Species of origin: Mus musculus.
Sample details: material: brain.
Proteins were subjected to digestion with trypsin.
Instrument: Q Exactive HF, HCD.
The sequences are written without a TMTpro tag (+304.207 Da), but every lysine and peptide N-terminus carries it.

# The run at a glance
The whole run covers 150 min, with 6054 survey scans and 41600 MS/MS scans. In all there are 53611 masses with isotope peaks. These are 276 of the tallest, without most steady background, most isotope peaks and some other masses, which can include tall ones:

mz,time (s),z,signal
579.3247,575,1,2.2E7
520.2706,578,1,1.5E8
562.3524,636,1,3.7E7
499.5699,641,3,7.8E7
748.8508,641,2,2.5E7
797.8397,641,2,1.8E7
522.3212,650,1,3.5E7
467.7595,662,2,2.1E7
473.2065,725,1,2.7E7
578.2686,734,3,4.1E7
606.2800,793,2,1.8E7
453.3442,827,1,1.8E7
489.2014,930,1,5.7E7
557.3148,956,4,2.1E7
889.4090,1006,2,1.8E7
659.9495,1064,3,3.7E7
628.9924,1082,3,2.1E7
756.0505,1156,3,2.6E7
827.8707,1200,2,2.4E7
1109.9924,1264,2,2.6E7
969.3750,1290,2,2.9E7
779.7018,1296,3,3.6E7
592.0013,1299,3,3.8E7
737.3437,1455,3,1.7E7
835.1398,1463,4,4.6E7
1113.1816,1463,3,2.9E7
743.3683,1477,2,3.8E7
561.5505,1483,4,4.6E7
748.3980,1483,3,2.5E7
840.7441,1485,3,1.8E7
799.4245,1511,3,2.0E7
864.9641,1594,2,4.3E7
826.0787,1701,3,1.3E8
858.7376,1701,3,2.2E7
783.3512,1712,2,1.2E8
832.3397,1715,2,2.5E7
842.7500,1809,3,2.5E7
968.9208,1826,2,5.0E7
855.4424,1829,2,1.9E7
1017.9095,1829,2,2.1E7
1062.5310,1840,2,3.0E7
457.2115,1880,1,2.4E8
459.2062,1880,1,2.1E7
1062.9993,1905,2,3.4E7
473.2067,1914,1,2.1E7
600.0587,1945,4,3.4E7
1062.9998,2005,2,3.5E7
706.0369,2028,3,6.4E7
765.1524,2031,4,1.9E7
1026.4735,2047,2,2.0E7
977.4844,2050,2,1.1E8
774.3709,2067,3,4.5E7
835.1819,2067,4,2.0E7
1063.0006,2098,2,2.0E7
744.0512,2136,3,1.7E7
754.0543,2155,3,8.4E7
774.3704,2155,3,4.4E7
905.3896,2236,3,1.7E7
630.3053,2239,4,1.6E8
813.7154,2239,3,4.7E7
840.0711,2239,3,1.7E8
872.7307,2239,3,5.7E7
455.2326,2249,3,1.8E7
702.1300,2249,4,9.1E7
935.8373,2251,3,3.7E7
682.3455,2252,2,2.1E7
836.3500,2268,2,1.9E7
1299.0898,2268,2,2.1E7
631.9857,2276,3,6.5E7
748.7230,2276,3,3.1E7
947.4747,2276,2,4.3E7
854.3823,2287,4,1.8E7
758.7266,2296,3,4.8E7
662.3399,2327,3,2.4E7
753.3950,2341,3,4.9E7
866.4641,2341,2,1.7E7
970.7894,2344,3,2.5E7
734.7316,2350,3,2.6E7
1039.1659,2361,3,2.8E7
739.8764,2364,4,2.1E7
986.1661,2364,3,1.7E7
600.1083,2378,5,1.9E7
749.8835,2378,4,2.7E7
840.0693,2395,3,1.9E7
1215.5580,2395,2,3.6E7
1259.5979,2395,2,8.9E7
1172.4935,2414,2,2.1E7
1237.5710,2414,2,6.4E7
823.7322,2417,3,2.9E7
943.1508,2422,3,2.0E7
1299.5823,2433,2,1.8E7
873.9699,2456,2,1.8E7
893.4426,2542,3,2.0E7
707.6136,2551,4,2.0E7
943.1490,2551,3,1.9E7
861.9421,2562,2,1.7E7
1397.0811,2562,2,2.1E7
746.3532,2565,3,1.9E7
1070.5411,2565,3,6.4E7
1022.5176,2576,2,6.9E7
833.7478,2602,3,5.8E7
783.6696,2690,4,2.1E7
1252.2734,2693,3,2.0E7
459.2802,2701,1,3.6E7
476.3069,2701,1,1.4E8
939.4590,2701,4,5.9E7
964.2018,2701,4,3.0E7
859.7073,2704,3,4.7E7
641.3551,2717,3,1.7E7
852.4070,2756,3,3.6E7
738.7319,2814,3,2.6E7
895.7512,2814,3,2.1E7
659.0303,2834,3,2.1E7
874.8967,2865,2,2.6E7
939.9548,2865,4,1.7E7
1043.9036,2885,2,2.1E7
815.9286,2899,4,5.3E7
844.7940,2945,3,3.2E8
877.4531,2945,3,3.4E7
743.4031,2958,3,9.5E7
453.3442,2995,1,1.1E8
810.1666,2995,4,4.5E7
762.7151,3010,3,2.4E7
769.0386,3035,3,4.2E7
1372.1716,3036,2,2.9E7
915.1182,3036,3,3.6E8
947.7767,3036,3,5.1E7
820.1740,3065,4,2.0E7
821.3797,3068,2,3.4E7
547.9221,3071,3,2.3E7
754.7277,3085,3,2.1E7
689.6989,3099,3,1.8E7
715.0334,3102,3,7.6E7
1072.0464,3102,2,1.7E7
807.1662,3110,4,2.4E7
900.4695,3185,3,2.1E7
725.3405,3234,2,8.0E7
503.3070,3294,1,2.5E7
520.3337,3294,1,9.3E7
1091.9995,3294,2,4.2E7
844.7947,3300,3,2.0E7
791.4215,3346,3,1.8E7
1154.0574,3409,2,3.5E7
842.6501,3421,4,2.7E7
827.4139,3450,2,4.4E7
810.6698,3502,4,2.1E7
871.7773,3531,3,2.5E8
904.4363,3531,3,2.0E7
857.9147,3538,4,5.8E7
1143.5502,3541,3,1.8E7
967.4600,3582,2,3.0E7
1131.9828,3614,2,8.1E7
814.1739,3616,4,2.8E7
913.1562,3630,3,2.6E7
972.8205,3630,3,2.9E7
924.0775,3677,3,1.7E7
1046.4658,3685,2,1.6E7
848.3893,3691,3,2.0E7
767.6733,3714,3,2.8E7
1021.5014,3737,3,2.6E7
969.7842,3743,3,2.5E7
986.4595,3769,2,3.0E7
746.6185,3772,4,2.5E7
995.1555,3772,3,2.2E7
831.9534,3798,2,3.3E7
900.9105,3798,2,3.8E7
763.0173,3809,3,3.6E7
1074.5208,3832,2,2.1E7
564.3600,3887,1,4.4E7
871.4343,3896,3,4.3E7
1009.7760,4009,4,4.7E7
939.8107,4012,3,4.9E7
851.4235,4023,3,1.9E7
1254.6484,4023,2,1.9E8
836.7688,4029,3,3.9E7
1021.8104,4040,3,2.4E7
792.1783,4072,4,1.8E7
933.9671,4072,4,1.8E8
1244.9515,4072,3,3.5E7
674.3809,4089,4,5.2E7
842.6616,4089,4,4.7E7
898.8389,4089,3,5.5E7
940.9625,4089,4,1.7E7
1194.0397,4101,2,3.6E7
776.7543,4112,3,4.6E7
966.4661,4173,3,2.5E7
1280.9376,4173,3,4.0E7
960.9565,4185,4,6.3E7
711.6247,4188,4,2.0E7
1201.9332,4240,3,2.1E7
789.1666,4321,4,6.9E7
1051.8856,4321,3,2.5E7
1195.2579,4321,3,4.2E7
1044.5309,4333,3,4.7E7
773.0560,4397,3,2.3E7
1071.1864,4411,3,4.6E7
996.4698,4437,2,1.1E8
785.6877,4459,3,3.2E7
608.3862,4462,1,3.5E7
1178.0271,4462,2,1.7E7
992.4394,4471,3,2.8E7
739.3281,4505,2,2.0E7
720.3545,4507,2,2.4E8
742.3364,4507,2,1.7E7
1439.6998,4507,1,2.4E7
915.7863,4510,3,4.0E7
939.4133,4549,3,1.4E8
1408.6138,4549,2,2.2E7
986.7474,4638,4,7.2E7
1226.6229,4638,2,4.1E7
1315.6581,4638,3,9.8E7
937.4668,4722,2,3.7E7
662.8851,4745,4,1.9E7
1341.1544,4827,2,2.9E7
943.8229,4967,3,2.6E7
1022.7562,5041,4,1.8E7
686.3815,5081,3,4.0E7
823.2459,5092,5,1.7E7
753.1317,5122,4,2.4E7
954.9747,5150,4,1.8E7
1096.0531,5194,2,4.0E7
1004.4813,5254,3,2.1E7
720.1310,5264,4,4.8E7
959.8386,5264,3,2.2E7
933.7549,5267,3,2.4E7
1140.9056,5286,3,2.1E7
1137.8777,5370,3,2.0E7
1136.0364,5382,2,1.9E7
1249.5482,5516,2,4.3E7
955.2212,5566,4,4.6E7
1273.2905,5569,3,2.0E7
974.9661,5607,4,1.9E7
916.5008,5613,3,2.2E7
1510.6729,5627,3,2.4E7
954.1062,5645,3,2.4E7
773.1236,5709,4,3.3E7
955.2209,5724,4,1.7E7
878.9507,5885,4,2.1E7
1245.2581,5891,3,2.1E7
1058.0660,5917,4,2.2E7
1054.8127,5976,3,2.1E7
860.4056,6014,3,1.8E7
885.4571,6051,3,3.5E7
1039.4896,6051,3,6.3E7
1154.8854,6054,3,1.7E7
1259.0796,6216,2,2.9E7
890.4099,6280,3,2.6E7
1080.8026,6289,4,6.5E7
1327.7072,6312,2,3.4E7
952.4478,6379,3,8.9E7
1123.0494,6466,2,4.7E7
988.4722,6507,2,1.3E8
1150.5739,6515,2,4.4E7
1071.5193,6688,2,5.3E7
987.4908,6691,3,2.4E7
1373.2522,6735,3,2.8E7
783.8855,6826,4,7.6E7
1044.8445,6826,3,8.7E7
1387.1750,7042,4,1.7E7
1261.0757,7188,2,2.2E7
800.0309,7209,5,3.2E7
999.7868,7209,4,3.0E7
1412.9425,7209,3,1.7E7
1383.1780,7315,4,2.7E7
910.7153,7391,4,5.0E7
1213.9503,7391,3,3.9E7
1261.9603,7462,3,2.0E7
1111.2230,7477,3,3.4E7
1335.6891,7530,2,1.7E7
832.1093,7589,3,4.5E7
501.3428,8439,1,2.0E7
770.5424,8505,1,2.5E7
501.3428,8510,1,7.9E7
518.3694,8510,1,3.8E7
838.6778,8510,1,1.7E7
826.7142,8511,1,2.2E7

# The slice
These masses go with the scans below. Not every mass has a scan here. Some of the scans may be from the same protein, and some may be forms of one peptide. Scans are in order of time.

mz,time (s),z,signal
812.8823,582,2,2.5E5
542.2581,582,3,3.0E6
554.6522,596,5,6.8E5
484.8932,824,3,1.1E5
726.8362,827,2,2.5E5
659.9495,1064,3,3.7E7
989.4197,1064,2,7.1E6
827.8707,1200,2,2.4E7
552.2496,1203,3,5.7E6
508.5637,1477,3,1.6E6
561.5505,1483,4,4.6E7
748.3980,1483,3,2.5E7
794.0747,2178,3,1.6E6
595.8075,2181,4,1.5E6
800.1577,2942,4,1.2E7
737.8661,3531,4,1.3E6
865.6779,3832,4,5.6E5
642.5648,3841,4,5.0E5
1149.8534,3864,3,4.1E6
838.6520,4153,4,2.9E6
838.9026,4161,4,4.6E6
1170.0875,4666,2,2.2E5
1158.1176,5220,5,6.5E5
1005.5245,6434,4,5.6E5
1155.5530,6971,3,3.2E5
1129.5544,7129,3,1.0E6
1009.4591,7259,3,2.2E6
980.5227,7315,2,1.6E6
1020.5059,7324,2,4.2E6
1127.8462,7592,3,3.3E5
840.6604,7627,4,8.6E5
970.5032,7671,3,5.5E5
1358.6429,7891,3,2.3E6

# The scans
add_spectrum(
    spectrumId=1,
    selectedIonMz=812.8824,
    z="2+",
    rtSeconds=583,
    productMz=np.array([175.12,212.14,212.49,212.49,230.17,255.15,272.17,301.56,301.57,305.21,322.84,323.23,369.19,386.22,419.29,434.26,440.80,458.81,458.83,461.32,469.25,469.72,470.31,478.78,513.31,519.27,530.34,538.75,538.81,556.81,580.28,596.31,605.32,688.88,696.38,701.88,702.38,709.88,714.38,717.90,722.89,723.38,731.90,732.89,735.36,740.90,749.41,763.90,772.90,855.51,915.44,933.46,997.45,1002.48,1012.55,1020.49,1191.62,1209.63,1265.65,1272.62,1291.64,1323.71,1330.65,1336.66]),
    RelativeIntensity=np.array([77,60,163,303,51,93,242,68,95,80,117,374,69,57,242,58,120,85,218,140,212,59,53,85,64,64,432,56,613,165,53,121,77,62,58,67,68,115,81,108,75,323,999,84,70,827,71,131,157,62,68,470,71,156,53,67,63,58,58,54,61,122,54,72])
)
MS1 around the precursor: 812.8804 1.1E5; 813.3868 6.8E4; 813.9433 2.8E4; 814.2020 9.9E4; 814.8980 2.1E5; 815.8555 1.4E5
Ranked matches:
- RS[+79.9663]PTHEM[+15.9949]NPR (confidence 90%)
Protein: Opalin (Opalin, Q7M750)
Annotated peaks:
y1	175.12
y2	272.17
y3	386.22
y8	997.45
b1	461.32
y2-NH3	255.15
y3-NH3	369.19
y4-CH4SO	469.25
y6-CH4SO	735.36
y8-CH4SO	933.46
b2-H3PO4	530.34
p-H3PO4++	763.90
cleaved tag	305.21

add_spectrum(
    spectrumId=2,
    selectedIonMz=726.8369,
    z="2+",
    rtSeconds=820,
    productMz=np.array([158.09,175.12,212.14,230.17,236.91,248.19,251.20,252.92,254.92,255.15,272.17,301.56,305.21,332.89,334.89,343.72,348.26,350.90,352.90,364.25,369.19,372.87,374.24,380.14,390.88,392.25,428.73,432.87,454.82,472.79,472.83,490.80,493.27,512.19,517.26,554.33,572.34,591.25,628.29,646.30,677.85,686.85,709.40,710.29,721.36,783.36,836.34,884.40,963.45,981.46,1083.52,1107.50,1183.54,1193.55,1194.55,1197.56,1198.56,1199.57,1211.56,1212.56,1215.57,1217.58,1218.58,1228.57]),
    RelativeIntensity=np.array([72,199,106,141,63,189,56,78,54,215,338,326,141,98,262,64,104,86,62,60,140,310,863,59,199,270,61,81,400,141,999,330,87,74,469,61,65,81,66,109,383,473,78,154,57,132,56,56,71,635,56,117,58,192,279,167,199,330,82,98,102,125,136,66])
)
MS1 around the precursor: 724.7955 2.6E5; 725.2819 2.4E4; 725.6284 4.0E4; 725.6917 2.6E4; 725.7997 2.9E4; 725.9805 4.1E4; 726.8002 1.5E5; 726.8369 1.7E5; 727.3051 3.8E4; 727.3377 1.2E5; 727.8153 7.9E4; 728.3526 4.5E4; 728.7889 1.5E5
Ranked matches:
- S[+79.9663]PTHEMNPR (confidence 99%)
Protein: Opalin (Opalin, Q7M750)
Annotated peaks:
y1	175.12
y2	272.17
y4	517.26
y5	646.30
y6	783.36
y7	884.40
y8	981.46
b7++	591.25
y1-NH3	158.09
y2-NH3	255.15
y3-NH3	369.19
y5-H2O	628.29
y8-H2O	963.45
b3-H3PO4	572.34
b4-H3PO4	709.40
b7-H3PO4	1083.52
p-H3PO4++	677.85
internal-HEMN	512.19
internal-PTHEMN	710.29
cleaved tag	305.21

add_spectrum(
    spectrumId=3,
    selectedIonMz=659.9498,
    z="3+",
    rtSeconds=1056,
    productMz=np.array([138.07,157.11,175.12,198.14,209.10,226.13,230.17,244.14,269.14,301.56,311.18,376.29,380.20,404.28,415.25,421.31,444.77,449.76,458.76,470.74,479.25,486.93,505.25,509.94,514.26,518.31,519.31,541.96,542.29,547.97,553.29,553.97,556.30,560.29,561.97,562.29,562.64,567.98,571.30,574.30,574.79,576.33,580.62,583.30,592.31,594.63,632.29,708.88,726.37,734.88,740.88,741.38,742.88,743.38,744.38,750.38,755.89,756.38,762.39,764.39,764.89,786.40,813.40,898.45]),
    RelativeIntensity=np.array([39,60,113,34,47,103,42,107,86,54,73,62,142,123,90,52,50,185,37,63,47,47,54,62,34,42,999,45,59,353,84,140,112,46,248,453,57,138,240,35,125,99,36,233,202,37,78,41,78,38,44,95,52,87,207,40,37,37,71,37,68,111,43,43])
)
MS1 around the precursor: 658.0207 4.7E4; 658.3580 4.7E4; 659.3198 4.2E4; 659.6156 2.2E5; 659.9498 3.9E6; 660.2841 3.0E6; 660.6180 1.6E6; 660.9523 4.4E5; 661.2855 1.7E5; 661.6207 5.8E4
Ranked matches:
- VDGPRS[+79.9663]PS[+79.9663]YGRS[+79.9663]R (confidence 45%)
- VDGPRS[+79.9663]PSY[+79.9663]GRS[+79.9663]R (confidence 40%)
- VDGPRS[+79.9663]PS[+79.9663]Y[+79.9663]GRSR (confidence 5%)
- VDGPRSPS[+79.9663]Y[+79.9663]GRS[+79.9663]R (confidence 5%)
Protein: Serine/arginine-rich splicing factor 1 (Srsf1, Q6PDM2)
Annotated peaks, assuming the first:
y1	175.12
b1	404.28
b2	519.31
b3	576.33
b5++	415.25
y1-H2O	157.11
y2-H3PO4	244.14
b6-H3PO4++	449.76
a1	376.29
internal-GPR	311.18

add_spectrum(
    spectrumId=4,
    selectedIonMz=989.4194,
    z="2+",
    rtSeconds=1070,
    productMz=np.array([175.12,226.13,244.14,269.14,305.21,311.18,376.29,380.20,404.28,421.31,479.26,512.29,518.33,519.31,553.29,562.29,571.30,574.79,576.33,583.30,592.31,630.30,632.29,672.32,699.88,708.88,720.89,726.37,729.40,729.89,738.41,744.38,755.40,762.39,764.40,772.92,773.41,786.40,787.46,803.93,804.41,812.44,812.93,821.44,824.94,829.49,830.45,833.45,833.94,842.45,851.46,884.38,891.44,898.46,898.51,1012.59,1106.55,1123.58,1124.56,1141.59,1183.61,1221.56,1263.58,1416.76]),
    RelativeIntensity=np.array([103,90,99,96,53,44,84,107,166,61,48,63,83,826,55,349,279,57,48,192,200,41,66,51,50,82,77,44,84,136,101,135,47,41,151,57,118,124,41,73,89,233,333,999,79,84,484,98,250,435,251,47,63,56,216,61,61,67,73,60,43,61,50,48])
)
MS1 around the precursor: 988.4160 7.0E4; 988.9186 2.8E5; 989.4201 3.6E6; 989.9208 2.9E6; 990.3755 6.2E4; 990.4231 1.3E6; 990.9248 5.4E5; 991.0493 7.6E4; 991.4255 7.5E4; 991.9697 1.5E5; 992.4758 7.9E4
Ranked matches:
- VDGPRS[+79.9663]PS[+79.9663]YGRS[+79.9663]R (confidence 55%)
- VDGPRS[+79.9663]PSY[+79.9663]GRS[+79.9663]R (confidence 30%)
- VDGPRS[+79.9663]PS[+79.9663]Y[+79.9663]GRSR (confidence 10%)
Protein: Serine/arginine-rich splicing factor 1 (Srsf1, Q6PDM2)
Annotated peaks, assuming the first:
y1	175.12
b1	404.28
b2	519.31
b3	576.33
b5	829.49
y2-H3PO4	244.14
y7-H3PO4	884.38
b6-H3PO4	898.51
a1	376.29
cleaved tag	305.21

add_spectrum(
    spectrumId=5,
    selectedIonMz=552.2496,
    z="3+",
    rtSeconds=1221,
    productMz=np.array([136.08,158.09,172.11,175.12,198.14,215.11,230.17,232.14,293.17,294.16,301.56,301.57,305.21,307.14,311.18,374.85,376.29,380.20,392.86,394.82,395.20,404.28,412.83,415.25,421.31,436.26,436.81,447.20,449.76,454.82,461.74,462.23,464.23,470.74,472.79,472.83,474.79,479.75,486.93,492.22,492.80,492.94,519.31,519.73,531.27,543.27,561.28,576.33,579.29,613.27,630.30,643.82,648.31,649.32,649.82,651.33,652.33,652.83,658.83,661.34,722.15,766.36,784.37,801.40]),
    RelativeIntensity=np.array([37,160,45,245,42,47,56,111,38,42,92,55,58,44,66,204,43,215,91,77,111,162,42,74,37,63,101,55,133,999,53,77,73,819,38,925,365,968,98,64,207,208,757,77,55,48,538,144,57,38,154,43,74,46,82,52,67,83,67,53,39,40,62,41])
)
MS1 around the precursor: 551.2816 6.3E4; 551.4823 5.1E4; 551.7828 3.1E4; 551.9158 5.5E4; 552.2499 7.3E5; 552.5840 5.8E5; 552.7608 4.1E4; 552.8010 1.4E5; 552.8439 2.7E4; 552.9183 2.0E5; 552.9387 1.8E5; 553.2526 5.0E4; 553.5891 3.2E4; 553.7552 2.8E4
Ranked matches:
- VDGPRS[+79.9663]PS[+79.9663]YGR (confidence 99%)
Protein: Serine/arginine-rich splicing factor 1 (Srsf1, Q6PDM2)
Annotated peaks:
y1	175.12
y2	232.14
y3	395.20
b1	404.28
b2	519.31
b3	576.33
b5++	415.25
y1-NH3	158.09
y2-NH3	215.11
y4-H3PO4	464.23
y5-H3PO4	561.28
y9-H3PO4++	519.73
b6-H3PO4++	449.76
a1	376.29
internal-GPR	311.18
Imm-Y	136.08
cleaved tag	305.21

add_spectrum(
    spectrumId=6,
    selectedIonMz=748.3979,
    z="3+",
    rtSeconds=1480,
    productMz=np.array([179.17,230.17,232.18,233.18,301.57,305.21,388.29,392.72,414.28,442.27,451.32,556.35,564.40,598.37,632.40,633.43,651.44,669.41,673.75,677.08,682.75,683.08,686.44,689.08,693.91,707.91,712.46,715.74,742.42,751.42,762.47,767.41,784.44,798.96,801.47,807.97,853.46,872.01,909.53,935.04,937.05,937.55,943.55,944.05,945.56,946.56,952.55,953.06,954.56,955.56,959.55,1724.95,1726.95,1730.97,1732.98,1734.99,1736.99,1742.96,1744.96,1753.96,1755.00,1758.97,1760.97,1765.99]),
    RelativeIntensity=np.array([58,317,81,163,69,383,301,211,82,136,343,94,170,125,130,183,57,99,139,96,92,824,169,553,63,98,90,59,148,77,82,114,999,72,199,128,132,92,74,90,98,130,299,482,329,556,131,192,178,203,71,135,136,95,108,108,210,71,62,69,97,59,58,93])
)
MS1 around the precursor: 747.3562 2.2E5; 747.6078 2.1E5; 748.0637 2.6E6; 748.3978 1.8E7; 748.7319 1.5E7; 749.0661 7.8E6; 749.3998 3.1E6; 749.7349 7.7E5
Ranked matches:
- HRADS[+79.9663]KES[+79.9663]LK (confidence 99%)
Protein: Microtubule-associated protein 1A (Map1a, Q9QYR6)
Annotated peaks:
y1	451.32
y2	564.40
b1	442.27
b2	598.37
b3	669.41
b4	784.44
b4++	392.72
y3-H3PO4	633.43
y4-H3PO4	762.47
b4-NH3	767.41
b5-H3PO4	853.46
b7-H3PO4++	707.91
a1	414.28
p-H3PO4+++	715.74
cleaved tag	305.21

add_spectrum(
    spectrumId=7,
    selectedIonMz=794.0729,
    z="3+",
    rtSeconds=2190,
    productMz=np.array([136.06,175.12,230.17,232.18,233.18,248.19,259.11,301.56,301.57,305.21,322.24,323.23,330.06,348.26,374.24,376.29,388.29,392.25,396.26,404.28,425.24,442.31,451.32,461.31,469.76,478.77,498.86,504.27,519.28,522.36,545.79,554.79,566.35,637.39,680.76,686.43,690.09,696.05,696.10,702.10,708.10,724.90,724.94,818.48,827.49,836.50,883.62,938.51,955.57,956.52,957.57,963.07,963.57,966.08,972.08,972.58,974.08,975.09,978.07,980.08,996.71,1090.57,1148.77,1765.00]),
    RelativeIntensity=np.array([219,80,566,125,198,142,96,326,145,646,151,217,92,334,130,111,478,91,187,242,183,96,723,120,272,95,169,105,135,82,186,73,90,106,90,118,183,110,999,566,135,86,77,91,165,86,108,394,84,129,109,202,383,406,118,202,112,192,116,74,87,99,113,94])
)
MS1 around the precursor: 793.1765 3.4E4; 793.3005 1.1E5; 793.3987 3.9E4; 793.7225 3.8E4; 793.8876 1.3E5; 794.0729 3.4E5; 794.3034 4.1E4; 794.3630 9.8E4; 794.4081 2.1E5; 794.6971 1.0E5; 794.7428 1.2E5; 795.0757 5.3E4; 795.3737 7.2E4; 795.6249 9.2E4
Ranked matches:
- VGS[+79.9663]RHDS[+79.9663]T[+79.9663]LKK (confidence 90%)
Protein: Monocarboxylate transporter 2 (Slc16a7, O70451)
Annotated peaks:
y1	451.32
y2	883.62
y2++	442.31
y3	996.71
y3++	498.86
b1	404.28
b2	461.31
b4-H3PO4	686.43
b6-H3PO4	938.51
b6-H3PO4++	469.76
a1	376.29
cleaved tag	305.21

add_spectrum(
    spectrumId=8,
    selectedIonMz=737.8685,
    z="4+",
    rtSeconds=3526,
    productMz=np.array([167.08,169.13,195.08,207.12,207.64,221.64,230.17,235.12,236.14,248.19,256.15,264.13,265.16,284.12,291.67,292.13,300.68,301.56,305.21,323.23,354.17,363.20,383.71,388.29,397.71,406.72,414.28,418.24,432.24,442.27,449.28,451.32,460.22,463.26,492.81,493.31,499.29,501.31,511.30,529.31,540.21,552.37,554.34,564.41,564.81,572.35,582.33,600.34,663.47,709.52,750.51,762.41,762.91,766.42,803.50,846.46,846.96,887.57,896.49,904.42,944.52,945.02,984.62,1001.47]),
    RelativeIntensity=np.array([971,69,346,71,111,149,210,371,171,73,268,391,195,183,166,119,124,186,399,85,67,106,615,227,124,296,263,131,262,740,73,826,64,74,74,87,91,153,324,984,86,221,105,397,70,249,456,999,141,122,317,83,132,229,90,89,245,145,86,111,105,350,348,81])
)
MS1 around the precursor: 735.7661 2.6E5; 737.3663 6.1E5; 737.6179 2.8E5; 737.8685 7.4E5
Ranked matches: unassigned

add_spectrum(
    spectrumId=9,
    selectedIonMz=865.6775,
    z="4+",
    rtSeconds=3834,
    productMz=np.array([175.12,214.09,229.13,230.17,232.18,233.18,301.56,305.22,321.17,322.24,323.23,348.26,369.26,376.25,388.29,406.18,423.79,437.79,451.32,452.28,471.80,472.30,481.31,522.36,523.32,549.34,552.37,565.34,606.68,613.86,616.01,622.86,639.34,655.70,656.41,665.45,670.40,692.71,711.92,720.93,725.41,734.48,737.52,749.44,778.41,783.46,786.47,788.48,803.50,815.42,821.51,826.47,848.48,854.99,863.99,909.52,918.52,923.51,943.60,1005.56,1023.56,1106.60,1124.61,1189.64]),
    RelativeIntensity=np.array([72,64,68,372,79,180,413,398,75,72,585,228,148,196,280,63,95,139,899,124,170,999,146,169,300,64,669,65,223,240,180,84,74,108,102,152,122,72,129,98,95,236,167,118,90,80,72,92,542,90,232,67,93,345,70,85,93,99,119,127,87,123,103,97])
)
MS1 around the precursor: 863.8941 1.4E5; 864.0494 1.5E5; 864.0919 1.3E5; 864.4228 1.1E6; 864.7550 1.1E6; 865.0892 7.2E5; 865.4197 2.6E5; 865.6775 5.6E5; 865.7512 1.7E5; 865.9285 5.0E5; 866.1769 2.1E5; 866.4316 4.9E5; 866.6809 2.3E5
Ranked matches:
- KHS[+79.9663]PGEITGPGGHFM[+15.9949]TSDSS[+79.9663]LTK (confidence 90%)
- KHS[+79.9663]PGEITGPGGHFM[+15.9949]TSDS[+79.9663]SLTK (confidence 5%)
Protein: Microtubule-associated protein 1A (Map1a, Q9QYR6)
Annotated peaks, assuming the first:
y1	451.32
y2	552.37
y3	665.45
b1	737.52
b1++	369.26
b2++	437.79
y4-H3PO4	734.48
y4-NH3	815.42
y5-H3PO4	821.51
y8-H3PO4	1124.61
b3-H3PO4	943.60
b3-H2O	1023.56
b3-H3PO4++	472.30
b5-H3PO4++	549.34
b6-H3PO4++	613.86
b7-H3PO4++	670.40
b8-H3PO4++	720.93
b9-H3PO4++	749.44
b11-H3PO4++	826.47
b12-H3PO4++	854.99
b13-H3PO4++	923.51
cleaved tag	305.22

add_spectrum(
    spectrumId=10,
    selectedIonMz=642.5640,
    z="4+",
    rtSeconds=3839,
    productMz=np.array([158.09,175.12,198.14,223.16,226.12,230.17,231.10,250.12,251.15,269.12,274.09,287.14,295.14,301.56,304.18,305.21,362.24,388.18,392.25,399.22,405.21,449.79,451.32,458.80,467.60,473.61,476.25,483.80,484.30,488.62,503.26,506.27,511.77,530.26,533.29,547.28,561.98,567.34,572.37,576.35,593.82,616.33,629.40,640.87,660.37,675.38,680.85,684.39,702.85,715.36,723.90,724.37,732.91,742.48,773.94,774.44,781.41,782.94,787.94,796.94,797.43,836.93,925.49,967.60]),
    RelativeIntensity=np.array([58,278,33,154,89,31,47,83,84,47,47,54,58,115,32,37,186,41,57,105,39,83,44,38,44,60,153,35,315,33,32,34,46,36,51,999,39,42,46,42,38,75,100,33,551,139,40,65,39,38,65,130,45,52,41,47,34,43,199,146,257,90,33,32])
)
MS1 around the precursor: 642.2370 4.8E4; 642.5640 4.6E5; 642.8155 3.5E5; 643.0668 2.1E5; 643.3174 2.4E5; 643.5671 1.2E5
Ranked matches:
- GPLGLRS[+79.9663]PSES[+79.9663]PQHIAATER (confidence 70%)
- GPLGLRS[+79.9663]PS[+79.9663]ESPQHIAATER (confidence 25%)
Protein: Zinc finger FYVE domain-containing protein 26 (Zfyve26, Q5DU37)
Annotated peaks, assuming the first:
y1	175.12
y3	405.21
y4	476.25
y5	547.28
y6	660.37
y7	797.43
y7++	399.22
y8	925.49
y9++	511.77
b1	362.24
b3	572.37
b4	629.40
b5	742.48
b6++	449.79
b7++	533.29
y1-NH3	158.09
y2-NH3	287.14
y3-NH3	388.18
y5-NH3	530.26
y9-NH3++	503.26
y13-H3PO4++	702.85
b7-H3PO4	967.60
b7-H3PO4++	484.30
b9-H3PO4++	576.35
b9-H2O++	616.33
b10-H3PO4++	640.87
b10-H2O++	680.85
b11-H3PO4++	724.37
b13-H3PO4++	836.93
internal-HI-CO	223.16
internal-PQ	226.12
internal-TE	231.10
internal-HI	251.15
cleaved tag	305.21

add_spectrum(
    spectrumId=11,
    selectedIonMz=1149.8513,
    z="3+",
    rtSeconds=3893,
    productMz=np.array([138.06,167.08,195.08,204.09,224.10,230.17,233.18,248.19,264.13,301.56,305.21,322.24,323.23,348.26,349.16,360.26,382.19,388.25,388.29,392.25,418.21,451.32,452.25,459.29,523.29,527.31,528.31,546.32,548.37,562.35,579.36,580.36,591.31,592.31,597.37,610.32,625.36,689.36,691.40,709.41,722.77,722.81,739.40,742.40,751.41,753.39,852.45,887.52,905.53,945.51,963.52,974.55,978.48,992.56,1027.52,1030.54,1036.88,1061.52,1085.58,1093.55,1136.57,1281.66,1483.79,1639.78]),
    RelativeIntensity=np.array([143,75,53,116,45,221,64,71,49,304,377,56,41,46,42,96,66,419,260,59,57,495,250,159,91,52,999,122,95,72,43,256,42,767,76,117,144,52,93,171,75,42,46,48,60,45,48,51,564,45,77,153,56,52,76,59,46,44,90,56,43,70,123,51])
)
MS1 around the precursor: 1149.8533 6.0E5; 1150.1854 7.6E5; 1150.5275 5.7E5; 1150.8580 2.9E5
Ranked matches:
- M[+15.9949]AS[+79.9663]PPPSGPPSAAHT[+79.9663]PFHQS[+79.9663]PVEEK (confidence 50%)
- M[+15.9949]AS[+79.9663]PPPSGPPS[+79.9663]AAHTPFHQS[+79.9663]PVEEK (confidence 15%)
- M[+15.9949]ASPPPS[+79.9663]GPPSAAHT[+79.9663]PFHQS[+79.9663]PVEEK (confidence 15%)
Protein: Microtubule-associated protein 1A (Map1a, Q9QYR6), if the peptide is right
Annotated peaks, assuming the first:
y1	451.32
y2	580.36
y3	709.41
y5	905.53
b1	452.25
b2	523.29
y2-H2O	562.35
y3-H2O	691.40
y5-H2O	887.52
y6-H3PO4	974.55
y10-H3PO4	1483.79
y10-H3PO4++	742.40
b2-CH4SO	459.29
b3-H3PO4	592.31
b4-H3PO4	689.36
b8-H3PO4	1027.52
internal-PFH	382.19
cleaved tag	305.21

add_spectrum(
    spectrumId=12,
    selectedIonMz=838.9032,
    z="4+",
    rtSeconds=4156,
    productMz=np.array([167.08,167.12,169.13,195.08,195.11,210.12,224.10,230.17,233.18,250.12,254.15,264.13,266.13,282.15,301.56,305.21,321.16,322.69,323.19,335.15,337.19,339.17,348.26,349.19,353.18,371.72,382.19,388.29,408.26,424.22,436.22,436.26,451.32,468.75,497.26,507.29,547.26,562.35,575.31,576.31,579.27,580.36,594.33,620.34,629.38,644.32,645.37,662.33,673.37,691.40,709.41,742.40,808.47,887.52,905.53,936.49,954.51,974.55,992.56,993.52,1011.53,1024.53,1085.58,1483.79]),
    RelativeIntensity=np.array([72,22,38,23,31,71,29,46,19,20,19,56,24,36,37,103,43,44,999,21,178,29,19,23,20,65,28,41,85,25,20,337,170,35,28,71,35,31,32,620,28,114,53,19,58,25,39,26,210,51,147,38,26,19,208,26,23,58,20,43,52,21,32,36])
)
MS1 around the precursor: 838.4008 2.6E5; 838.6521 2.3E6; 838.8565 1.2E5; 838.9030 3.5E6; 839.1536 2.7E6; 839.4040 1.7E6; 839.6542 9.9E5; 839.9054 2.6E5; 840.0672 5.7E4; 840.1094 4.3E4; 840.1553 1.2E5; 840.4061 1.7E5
Ranked matches:
- MAS[+79.9663]PPPSGPPSAAHTPFHQS[+79.9663]PVEEK via the M+1 peak (confidence 85%)
- MASPPPS[+79.9663]GPPSAAHTPFHQS[+79.9663]PVEEK via the M+1 peak (confidence 10%)
Protein: Microtubule-associated protein 1A (Map1a, Q9QYR6)
Annotated peaks, assuming the first:
y1	451.32
y2	580.36
y3	709.41
y4	808.47
y5	905.53
b1	436.26
b2	507.29
y2-H2O	562.35
y3-H2O	691.40
y5-H2O	887.52
y6-H3PO4	974.55
y8-H3PO4++	620.34
y10-H3PO4	1483.79
y10-H3PO4++	742.40
y16-H3PO4++	1024.53
b3-H3PO4	576.31
b4-H3PO4	673.37
b7-H3PO4	954.51
b8-H3PO4	1011.53
a1	408.26
internal-PP-CO	167.12
internal-PP	195.11
internal-PPS-H2O	264.13
internal-HQ	266.13
internal-PPS	282.15
internal-PPSG	339.17
internal-PPSA	353.18
internal-PFH	382.19
internal-PPSAA	424.22
internal-PPPSG	436.22
cleaved tag	305.21

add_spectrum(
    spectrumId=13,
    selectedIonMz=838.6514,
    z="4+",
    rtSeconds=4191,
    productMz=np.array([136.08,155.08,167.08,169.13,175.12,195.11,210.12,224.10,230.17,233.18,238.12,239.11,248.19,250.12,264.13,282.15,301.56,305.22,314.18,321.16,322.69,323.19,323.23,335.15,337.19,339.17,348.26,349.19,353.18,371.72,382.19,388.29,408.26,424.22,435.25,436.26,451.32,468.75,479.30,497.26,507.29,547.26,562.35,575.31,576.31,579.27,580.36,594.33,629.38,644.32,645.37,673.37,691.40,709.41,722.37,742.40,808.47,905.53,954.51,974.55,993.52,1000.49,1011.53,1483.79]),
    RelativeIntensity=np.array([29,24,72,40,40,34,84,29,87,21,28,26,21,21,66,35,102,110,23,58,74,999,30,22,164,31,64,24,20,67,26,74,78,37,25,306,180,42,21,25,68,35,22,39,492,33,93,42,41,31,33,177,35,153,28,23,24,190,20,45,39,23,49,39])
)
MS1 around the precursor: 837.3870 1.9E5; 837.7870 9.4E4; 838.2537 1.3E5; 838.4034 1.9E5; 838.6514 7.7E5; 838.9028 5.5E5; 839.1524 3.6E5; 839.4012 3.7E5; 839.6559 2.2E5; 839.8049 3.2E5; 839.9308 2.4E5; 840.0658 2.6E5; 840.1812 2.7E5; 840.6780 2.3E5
Ranked matches:
- MAS[+79.9663]PPPSGPPSAAHTPFHQS[+79.9663]PVEEK (confidence 80%)
- MASPPPSGPPSAAHT[+79.9663]PFHQS[+79.9663]PVEEK (confidence 10%)
- MASPPPS[+79.9663]GPPSAAHTPFHQS[+79.9663]PVEEK (confidence 10%)
Protein: Microtubule-associated protein 1A (Map1a, Q9QYR6)
Annotated peaks, assuming the first:
y1	451.32
y2	580.36
y3	709.41
y4	808.47
y5	905.53
b1	436.26
b2	507.29
y2-H2O	562.35
y3-H2O	691.40
y6-H3PO4	974.55
y10-H3PO4	1483.79
y10-H3PO4++	742.40
b3-H3PO4	576.31
b4-H3PO4	673.37
b7-H3PO4	954.51
b8-H3PO4	1011.53
a1	408.26
a2	479.30
internal-GP	155.08
internal-PP	195.11
internal-HT	239.11
internal-PPS-H2O	264.13
internal-PPS	282.15
internal-PPSG	339.17
internal-PPSA	353.18
internal-PFH	382.19
internal-PPSAA	424.22
cleaved tag	305.22

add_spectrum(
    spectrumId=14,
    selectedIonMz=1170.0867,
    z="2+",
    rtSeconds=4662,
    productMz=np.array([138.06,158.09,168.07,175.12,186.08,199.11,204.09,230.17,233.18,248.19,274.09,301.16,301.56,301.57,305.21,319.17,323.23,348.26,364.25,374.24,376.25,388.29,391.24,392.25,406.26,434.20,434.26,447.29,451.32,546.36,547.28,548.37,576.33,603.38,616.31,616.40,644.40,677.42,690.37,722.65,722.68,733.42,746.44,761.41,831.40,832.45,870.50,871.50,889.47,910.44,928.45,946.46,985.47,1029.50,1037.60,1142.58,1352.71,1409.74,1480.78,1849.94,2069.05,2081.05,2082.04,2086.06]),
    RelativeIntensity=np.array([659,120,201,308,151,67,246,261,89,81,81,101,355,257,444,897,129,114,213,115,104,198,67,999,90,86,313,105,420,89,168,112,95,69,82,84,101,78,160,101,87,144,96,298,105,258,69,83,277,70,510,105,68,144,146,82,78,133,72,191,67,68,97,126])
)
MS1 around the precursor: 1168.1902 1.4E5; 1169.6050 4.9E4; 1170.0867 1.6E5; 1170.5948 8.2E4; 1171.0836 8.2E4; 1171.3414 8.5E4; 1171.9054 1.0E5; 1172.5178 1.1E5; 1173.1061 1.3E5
Ranked matches:
- SPSGGAAGPLLTPSQS[+79.9663]LDGSR (confidence 90%)
Protein: BTB/POZ domain-containing protein KCTD12 (Kctd12, Q6WVG3)
Annotated peaks:
y1	175.12
y3	319.17
y4	434.20
y5	547.28
b1	392.25
b3	576.33
b5	690.37
b6	761.41
b7	832.45
b8	889.47
y1-NH3	158.09
y3-H2O	301.16
y6-H3PO4	616.31
y8-H3PO4	831.40
y9-H3PO4	928.45
y10-H3PO4	1029.50
y11-H3PO4	1142.58
y13-H3PO4	1352.71
y14-H3PO4	1409.74
y15-H3PO4	1480.78
y20-H3PO4	1849.94
a1	364.25
a6	733.42
internal-TP	199.11
cleaved tag	305.21

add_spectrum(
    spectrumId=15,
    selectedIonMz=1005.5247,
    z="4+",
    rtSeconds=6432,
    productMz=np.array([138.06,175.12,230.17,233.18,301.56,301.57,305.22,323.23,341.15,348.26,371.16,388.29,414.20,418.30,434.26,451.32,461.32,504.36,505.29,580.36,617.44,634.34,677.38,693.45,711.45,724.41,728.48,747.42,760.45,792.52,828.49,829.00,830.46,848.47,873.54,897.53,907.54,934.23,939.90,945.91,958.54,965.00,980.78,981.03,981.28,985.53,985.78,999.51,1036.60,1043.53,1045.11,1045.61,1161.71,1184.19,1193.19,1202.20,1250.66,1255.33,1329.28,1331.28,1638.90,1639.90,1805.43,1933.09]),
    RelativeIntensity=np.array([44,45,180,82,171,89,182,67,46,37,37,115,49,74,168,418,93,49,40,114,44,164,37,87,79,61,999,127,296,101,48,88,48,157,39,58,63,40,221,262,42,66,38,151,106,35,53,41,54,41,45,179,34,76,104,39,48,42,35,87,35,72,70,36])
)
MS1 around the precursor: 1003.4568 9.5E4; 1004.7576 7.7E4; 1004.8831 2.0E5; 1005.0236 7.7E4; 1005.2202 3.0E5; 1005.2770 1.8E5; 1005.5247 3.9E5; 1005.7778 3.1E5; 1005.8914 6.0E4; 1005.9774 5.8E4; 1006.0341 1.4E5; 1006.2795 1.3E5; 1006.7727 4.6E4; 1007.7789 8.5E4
Ranked matches:
- EAELTPENIAAAREES[+79.9663]EPEVKEDVIEK via the M+1 peak (confidence 98%)
Protein: Microtubule-associated protein 1A (Map1a, Q9QYR6)
Annotated peaks:
y1	451.32
y2	580.36
y3	693.45
y4	792.52
y5	907.54
y6	1036.60
y10++	897.53
b1	434.26
b2	505.29
b3	634.34
b4	747.42
b5	848.47
b15++	965.00
b5-H2O	830.46
b16-H3PO4++	999.51
p-H3PO4++++	980.78
internal-PEN	341.15
internal-KED	677.38
cleaved tag	305.22
p-H3PO4++++ iso1	981.03
p-H3PO4++++ iso2	981.28

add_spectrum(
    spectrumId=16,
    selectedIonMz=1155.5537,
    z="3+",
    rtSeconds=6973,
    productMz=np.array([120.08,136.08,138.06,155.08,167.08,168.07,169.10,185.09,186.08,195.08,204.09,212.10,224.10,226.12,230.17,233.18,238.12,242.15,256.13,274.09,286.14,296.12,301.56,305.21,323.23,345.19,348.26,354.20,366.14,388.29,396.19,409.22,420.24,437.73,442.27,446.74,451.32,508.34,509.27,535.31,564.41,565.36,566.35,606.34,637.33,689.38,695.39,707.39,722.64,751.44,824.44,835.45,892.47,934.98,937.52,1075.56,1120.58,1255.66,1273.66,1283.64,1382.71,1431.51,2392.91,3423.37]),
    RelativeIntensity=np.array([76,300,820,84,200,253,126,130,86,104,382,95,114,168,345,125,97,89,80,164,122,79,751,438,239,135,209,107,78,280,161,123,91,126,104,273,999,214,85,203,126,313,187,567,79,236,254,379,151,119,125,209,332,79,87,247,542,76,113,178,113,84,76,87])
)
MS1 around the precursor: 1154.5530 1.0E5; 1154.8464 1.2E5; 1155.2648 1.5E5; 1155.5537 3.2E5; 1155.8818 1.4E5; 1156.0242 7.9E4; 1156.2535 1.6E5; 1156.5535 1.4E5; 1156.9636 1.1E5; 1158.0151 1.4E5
Ranked matches:
- TEATQGLDYVPSAGTIS[+79.9663]PTSS[+79.9663]LEEDK (confidence 20%)
- TEATQGLDYVPS[+79.9663]AGTIS[+79.9663]PTSSLEEDK (confidence 15%)
- TEATQGLDYVPSAGTIS[+79.9663]PTS[+79.9663]SLEEDK (confidence 15%)
- TEATQGLDYVPSAGTIS[+79.9663]PT[+79.9663]SSLEEDK (confidence 10%)
Protein: Microtubule-associated protein 1A (Map1a, Q9QYR6), if the peptide is right
Annotated peaks, assuming the first:
y1	451.32
y2	566.35
y3	695.39
y4	824.44
y5	937.52
b2	535.31
b3	606.34
b4	707.39
b5	835.45
b6	892.47
b8	1120.58
b9	1283.64
b10	1382.71
b4-H2O	689.38
a9	1255.66
internal-PSA-H2O	238.12
internal-PSA	256.13
internal-GLD	286.14
Imm-Y	136.08
cleaved tag	305.21

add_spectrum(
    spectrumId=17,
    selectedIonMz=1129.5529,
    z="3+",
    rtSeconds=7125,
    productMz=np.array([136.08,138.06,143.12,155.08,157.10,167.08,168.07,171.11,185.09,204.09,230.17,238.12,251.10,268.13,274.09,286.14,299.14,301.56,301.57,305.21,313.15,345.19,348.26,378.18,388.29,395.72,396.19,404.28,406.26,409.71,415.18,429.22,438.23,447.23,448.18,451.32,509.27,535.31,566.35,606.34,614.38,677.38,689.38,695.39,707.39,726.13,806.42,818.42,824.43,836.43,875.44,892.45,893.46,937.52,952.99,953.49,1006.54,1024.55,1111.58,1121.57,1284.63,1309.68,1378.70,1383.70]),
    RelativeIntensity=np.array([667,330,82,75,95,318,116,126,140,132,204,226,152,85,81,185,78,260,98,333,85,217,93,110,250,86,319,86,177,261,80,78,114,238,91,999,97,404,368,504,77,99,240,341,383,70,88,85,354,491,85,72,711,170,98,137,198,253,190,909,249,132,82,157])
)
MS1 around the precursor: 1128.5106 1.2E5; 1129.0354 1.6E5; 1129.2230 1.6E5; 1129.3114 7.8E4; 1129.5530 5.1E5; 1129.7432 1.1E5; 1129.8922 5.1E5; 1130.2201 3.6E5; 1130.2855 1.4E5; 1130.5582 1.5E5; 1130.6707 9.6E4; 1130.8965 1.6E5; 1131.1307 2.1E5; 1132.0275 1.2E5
Ranked matches:
- TEATQ[+0.9840]GLDY[+79.9663]VPSAGTISPTSSLEEDK via the M+1 peak (confidence 90%)
Protein: Microtubule-associated protein 1A (Map1a, Q9QYR6)
Annotated peaks:
y1	451.32
y2	566.35
y3	695.39
y4	824.43
y5	937.52
y6	1024.55
y7	1111.58
y9	1309.68
b1	406.26
b2	535.31
b3	606.34
b4	707.39
b5	836.43
b6	893.46
b7	1006.54
b8	1121.57
y3-H2O	677.38
y4-H2O	806.42
y10-H2O	1378.70
y16-H2O++	952.99
y16-NH3++	953.49
b4-H2O	689.38
b5-H2O	818.42
b6-H2O	875.44
internal-GL-CO	143.12
internal-PS-CO	157.10
internal-PS-H2O	167.08
internal-GL	171.11
internal-PS	185.09
internal-GLD	286.14
internal-PSAG	313.15
internal-Q[+0.9840]GLD	415.18
Imm-Y	136.08
cleaved tag	305.21

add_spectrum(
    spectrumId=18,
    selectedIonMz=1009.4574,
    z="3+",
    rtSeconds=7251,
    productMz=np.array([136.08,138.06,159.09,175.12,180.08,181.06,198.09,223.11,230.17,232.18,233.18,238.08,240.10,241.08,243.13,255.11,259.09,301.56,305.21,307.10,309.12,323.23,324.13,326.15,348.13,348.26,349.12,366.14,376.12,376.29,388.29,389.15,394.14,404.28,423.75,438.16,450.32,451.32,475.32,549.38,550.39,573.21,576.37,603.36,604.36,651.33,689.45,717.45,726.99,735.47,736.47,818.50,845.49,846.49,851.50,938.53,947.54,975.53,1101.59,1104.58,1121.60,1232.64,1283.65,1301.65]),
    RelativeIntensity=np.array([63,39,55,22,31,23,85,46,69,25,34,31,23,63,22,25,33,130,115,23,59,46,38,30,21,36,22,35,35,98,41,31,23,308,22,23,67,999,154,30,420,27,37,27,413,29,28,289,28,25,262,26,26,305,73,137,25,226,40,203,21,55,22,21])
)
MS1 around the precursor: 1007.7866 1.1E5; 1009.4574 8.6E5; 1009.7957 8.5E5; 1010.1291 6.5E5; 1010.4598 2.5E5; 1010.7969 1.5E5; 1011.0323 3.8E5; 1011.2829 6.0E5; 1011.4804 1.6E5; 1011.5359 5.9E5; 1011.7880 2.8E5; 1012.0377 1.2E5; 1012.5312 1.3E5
Ranked matches:
- VAELEEEQS[+79.9663]QGS[+79.9663]SSYSDWVK (confidence 35%)
- VAELEEEQS[+79.9663]QGSS[+79.9663]SYSDWVK (confidence 25%)
- VAELEEEQS[+79.9663]QGSSS[+79.9663]YSDWVK (confidence 25%)
Protein: Microtubule-associated protein 1A (Map1a, Q9QYR6)
Annotated peaks, assuming the first:
y1	451.32
y2	550.39
y3	736.47
y4	851.50
y5	938.53
y6	1101.59
b1	404.28
b2	475.32
b3	604.36
b4	717.45
b5	846.49
b6	975.53
b7	1104.58
b8	1232.64
b9-H3PO4	1301.65
a1	376.29
a3	576.37
a4	689.45
a5	818.50
a6	947.54
internal-EE-H2O	241.08
internal-EL	243.13
internal-EE	259.09
internal-SDW	389.15
Imm-Y	136.08
Imm-W	159.09
cleaved tag	305.21

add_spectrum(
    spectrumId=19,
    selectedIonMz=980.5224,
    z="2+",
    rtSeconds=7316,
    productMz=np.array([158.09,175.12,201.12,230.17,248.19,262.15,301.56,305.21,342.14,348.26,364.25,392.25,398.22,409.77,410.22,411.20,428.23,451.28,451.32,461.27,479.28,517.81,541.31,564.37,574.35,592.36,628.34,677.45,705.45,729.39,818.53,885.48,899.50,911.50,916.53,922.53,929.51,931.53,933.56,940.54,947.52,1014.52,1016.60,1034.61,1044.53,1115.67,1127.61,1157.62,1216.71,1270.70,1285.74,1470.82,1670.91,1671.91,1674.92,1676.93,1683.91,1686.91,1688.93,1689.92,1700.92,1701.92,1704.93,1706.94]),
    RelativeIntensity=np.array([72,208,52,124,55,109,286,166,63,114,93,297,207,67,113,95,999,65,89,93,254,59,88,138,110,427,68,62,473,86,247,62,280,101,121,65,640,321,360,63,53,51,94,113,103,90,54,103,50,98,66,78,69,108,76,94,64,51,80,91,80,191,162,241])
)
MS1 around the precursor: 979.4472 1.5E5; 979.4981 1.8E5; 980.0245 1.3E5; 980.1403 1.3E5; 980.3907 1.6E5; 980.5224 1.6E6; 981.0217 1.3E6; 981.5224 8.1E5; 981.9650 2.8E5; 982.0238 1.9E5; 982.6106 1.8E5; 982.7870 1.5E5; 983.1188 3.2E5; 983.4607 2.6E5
Ranked matches:
- SSLLLDTVTSIPS[+79.9663]SR (confidence 90%)
- SSLLLDTVTSIPSS[+79.9663]R (confidence 10%)
Protein: Microtubule-associated protein 1A (Map1a, Q9QYR6)
Annotated peaks, assuming the first:
y1	175.12
y2	262.15
b1	392.25
b2	479.28
b3	592.36
b4	705.45
b5	818.53
b6	933.56
b7	1034.61
y1-NH3	158.09
y4-H3PO4	428.23
y5-H3PO4	541.31
y6-H3PO4	628.34
y7-H3PO4	729.39
y9-H3PO4	929.51
y10-H3PO4	1044.53
y11-H3PO4	1157.62
y12-H3PO4	1270.70
y14-H3PO4	1470.82
b2-H2O	461.27
b3-H2O	574.35
b7-H2O	1016.60
b8-H2O	1115.67
b9-H2O	1216.71
a1	364.25
a2	451.28
a3	564.37
a4	677.45
p-H3PO4++	931.53
internal-SL	201.12
cleaved tag	305.21

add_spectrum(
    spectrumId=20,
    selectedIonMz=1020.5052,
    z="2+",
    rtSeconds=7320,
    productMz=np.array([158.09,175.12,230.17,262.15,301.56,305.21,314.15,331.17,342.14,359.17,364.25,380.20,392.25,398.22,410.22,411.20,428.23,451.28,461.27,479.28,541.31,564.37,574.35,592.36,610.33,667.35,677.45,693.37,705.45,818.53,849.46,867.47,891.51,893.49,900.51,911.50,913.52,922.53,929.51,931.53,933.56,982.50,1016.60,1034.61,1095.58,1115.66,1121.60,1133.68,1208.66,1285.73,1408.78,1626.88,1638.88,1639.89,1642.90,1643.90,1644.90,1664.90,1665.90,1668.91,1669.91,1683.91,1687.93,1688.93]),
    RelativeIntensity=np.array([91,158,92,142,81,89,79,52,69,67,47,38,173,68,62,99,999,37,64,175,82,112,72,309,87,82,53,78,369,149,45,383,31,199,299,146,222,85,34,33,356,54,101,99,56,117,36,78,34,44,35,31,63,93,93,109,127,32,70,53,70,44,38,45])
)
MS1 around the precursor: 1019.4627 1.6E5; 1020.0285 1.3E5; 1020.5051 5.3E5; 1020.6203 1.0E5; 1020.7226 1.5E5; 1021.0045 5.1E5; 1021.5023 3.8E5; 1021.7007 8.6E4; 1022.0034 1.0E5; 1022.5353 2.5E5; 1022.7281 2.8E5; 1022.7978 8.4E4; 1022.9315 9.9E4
Relative to scan 19, this peptide measures about 79.97 Da heavier. Shared peaks include that scan's b2, b3, b4, b5, b6, b7, y1 and y2.
Ranked matches:
- SSLLLDTVTS[+79.9663]IPS[+79.9663]SR (confidence 70%)
- SSLLLDTVT[+79.9663]SIPS[+79.9663]SR (confidence 20%)
Protein: Microtubule-associated protein 1A (Map1a, Q9QYR6)
Annotated peaks, assuming the first:
y1	175.12
y2	262.15
b1	392.25
b2	479.28
b3	592.36
b4	705.45
b5	818.53
b6	933.56
b7	1034.61
b8	1133.68
y1-NH3	158.09
y3-H3PO4	331.17
y4-H3PO4	428.23
y5-H3PO4	541.31
b2-H2O	461.27
b3-H2O	574.35
b7-H2O	1016.60
b8-H2O	1115.66
a1	364.25
a2	451.28
a3	564.37
a4	677.45
cleaved tag	305.21

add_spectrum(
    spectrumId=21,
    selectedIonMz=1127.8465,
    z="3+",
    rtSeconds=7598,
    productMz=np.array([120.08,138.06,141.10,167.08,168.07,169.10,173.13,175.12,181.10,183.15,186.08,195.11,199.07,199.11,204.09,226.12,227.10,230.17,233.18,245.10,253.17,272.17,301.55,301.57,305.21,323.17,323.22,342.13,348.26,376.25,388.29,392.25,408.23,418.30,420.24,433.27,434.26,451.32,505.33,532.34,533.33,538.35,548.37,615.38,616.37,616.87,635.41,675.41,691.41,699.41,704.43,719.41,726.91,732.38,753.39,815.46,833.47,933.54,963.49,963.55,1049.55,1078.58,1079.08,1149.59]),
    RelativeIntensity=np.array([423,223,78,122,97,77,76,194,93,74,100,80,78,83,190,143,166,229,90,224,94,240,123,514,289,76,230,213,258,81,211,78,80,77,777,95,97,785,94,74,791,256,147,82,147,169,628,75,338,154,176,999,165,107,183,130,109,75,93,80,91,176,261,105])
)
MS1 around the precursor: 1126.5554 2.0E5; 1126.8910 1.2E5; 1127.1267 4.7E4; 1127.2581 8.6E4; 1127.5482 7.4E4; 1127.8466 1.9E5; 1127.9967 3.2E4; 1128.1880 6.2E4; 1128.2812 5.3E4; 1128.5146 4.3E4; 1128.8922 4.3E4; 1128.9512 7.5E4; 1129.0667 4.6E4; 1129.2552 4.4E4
Ranked matches:
- DLWPM[+15.9949]VSPEDTQSLS[+79.9663]FSEES[+79.9663]PSK via the M+1 peak (confidence 35%)
- DLWPM[+15.9949]VS[+79.9663]PEDTQSLSFSEES[+79.9663]PSK via the M+1 peak (confidence 20%)
- DLWPM[+15.9949]VSPEDTQS[+79.9663]LSFSEES[+79.9663]PSK via the M+1 peak (confidence 20%)
- DLWPM[+15.9949]VSPEDT[+79.9663]QSLSFSEES[+79.9663]PSK via the M+1 peak (confidence 15%)
Protein: Microtubule-associated protein 1A (Map1a, Q9QYR6)
Annotated peaks, assuming the first:
y1	451.32
y2	538.35
y3	635.41
b1	420.24
b2	533.33
b3	719.41
b5	963.49
b7	1149.59
y4-H3PO4	704.43
y5-H3PO4	833.47
y7-H3PO4	1049.55
a1	392.25
a2	505.33
a3	691.41
internal-PE-CO	199.11
internal-PE	227.10
internal-PM[+15.9949]	245.10
internal-PED	342.13
Imm-F	120.08
cleaved tag	305.21

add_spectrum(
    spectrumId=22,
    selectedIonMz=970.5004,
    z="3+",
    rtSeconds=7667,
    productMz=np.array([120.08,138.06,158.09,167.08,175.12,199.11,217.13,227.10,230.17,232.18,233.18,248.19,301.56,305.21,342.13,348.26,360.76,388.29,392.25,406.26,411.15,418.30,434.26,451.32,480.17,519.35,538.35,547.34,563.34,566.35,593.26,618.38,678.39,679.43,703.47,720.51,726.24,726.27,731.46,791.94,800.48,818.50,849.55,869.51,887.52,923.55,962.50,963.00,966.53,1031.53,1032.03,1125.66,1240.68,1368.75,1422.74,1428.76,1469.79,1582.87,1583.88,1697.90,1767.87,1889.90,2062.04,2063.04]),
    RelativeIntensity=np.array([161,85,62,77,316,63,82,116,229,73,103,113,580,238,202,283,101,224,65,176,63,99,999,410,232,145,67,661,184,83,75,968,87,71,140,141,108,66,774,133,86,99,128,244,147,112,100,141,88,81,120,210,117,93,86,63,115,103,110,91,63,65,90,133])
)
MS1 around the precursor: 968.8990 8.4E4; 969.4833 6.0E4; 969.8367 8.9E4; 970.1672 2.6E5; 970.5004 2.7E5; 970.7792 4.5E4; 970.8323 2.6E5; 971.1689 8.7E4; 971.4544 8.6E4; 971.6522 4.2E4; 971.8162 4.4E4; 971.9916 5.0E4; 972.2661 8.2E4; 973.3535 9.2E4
Ranked matches:
- ELALSS[+79.9663]PEDLTQDFEELKR via the M+1 peak (confidence 98%)
Protein: Microtubule-associated protein 1A (Map1a, Q9QYR6)
Annotated peaks:
y1	175.12
y3	720.51
y3++	360.76
y4	849.55
y6	1125.66
y6++	563.34
y7	1240.68
y8	1368.75
y9	1469.79
y10	1582.87
y10++	791.94
y11	1697.90
y13++	962.50
b1	434.26
b2	547.34
b3	618.38
b4	731.46
b5	818.50
y1-NH3	158.09
b5-H2O	800.48
b6-H3PO4	887.52
a1	406.26
a2	519.35
a4	703.47
internal-PE-CO	199.11
internal-PE	227.10
internal-PED	342.13
Imm-F	120.08
cleaved tag	305.21
y13++ iso1	963.00
y10 iso1	1583.88

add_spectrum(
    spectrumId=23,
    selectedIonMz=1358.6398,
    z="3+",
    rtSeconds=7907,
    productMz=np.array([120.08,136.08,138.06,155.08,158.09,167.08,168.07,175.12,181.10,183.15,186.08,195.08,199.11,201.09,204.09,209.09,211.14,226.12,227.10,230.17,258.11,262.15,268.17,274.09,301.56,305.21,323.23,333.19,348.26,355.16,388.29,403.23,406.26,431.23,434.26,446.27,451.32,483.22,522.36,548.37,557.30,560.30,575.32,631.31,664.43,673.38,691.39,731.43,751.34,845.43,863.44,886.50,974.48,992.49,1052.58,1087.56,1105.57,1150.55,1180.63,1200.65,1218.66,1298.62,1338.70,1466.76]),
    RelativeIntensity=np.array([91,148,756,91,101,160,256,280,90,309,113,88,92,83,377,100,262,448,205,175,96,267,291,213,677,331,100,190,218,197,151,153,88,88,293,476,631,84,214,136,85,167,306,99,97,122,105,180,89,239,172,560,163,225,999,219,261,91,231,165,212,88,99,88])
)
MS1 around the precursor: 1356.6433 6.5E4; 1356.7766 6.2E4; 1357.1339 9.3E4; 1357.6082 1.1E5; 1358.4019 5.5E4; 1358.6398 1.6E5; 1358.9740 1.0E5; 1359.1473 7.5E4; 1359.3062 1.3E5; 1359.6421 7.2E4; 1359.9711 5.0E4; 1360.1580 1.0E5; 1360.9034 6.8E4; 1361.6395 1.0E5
Ranked matches:
- EGSLGDELLPLGY[+79.9663]AEPEPQEGASAGAPS[+79.9663]PTLELASR via the M+1 peak (confidence 85%)
Protein: BTB/POZ domain-containing protein KCTD12 (Kctd12, Q6WVG3)
Annotated peaks:
y1	175.12
y2	262.15
y3	333.19
y4	446.27
y5	575.32
y8	886.50
y10	1150.55
b1	434.26
b4	691.39
b6	863.44
b7	992.49
b8	1105.57
b9	1218.66
y1-NH3	158.09
y5-H2O	557.30
y10-H3PO4	1052.58
y12-H3PO4	1180.63
y14-H3PO4	1338.70
y16-H3PO4	1466.76
b3-H2O	560.30
b4-H2O	673.38
b6-H2O	845.43
b7-H2O	974.48
b8-H2O	1087.56
b9-H2O	1200.65
a1	406.26
internal-PT-H2O	181.10
internal-LP-CO	183.15
internal-PT	199.11
internal-AE	201.09
internal-EP-H2O	209.09
internal-LP	211.14
internal-PQ	226.12
internal-EP	227.10
internal-QE	258.11
internal-PLG	268.17
internal-EPQ	355.16
internal-PQEGA	483.22
Imm-Y	136.08
cleaved tag	305.21

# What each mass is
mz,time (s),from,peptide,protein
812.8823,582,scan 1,RS[+79.9663]PTHEM[+15.9949]NPR,Opalin
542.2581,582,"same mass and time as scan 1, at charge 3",RS[+79.9663]PTHEM[+15.9949]NPR,Opalin
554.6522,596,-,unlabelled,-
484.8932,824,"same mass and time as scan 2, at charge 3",S[+79.9663]PTHEMNPR,Opalin
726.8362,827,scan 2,S[+79.9663]PTHEMNPR,Opalin
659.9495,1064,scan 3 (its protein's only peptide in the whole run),VDGPRS[+79.9663]PS[+79.9663]YGRS[+79.9663]R (site uncertain),Srsf1 (rests on one peptide)
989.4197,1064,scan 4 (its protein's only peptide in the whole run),VDGPRS[+79.9663]PS[+79.9663]YGRS[+79.9663]R (site uncertain),Srsf1 (rests on one peptide)
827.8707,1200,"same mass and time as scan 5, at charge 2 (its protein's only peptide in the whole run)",VDGPRS[+79.9663]PS[+79.9663]YGR,Srsf1 (rests on one peptide)
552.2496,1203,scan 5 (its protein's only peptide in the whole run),VDGPRS[+79.9663]PS[+79.9663]YGR,Srsf1 (rests on one peptide)
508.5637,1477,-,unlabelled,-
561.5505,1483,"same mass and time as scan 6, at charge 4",HRADS[+79.9663]KES[+79.9663]LK,Map1a
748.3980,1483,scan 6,HRADS[+79.9663]KES[+79.9663]LK,Map1a
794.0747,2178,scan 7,VGS[+79.9663]RHDS[+79.9663]T[+79.9663]LKK,Slc16a7
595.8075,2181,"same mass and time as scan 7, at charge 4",VGS[+79.9663]RHDS[+79.9663]T[+79.9663]LKK,Slc16a7
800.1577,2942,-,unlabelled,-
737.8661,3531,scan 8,unlabelled,-
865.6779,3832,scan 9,KHS[+79.9663]PGEITGPGGHFM[+15.9949]TSDSS[+79.9663]LTK (site uncertain),Map1a
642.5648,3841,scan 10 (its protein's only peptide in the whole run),GPLGLRS[+79.9663]PSES[+79.9663]PQHIAATER (site uncertain),Zfyve26 (rests on one peptide)
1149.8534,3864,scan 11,M[+15.9949]AS[+79.9663]PPPSGPPSAAHT[+79.9663]PFHQS[+79.9663]PVEEK (uncertain),"Map1a, if the peptide is right"
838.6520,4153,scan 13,MAS[+79.9663]PPPSGPPSAAHTPFHQS[+79.9663]PVEEK (site uncertain),Map1a
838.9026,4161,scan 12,MAS[+79.9663]PPPSGPPSAAHTPFHQS[+79.9663]PVEEK via the M+1 peak (site uncertain),Map1a
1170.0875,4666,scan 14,SPSGGAAGPLLTPSQS[+79.9663]LDGSR,Kctd12
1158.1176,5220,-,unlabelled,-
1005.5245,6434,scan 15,EAELTPENIAAAREES[+79.9663]EPEVKEDVIEK via the M+1 peak,Map1a
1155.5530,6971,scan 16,TEATQGLDYVPSAGTIS[+79.9663]PTSS[+79.9663]LEEDK (only a guess),"Map1a, if the peptide is right"
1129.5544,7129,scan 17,TEATQ[+0.9840]GLDY[+79.9663]VPSAGTISPTSSLEEDK via the M+1 peak,Map1a
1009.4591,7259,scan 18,VAELEEEQS[+79.9663]QGS[+79.9663]SSYSDWVK (site uncertain),Map1a
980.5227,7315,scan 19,SSLLLDTVTSIPS[+79.9663]SR (site uncertain),Map1a
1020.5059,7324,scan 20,SSLLLDTVTS[+79.9663]IPS[+79.9663]SR (site uncertain),Map1a
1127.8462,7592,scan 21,DLWPM[+15.9949]VSPEDTQSLS[+79.9663]FSEES[+79.9663]PSK via the M+1 peak (site uncertain),Map1a
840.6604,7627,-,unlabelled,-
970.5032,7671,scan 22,ELALSS[+79.9663]PEDLTQDFEELKR via the M+1 peak,Map1a
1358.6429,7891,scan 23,EGSLGDELLPLGY[+79.9663]AEPEPQEGASAGAPS[+79.9663]PTLELASR via the M+1 peak,Kctd12

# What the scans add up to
- Scans 1 and 2: 2 peptides of Opalin (Opalin, Q7M750). These scans cover residues 89-98 of its 143 residues.
- Scans 3, 4 and 5: 2 peptides of Serine/arginine-rich splicing factor 1 (Srsf1, Q6PDM2). These scans cover residues 194-206 of its 248 residues.
- Scans 6, 9, 12, 13, 15, 17, 18, 19, 20, 21 and 22: 9 peptides of Microtubule-associated protein 1A (Map1a, Q9QYR6). These scans cover residues 106-125, 315-324, 522-540, 629-655, 864-904, 989-1013, 1171-1193 and 1287-1309 of its 2776 residues. Scans 11 and 16 may belong here too.
- Scans 14 and 23: 2 peptides of BTB/POZ domain-containing protein KCTD12 (Kctd12, Q6WVG3). These scans cover residues 151-207 of its 327 residues.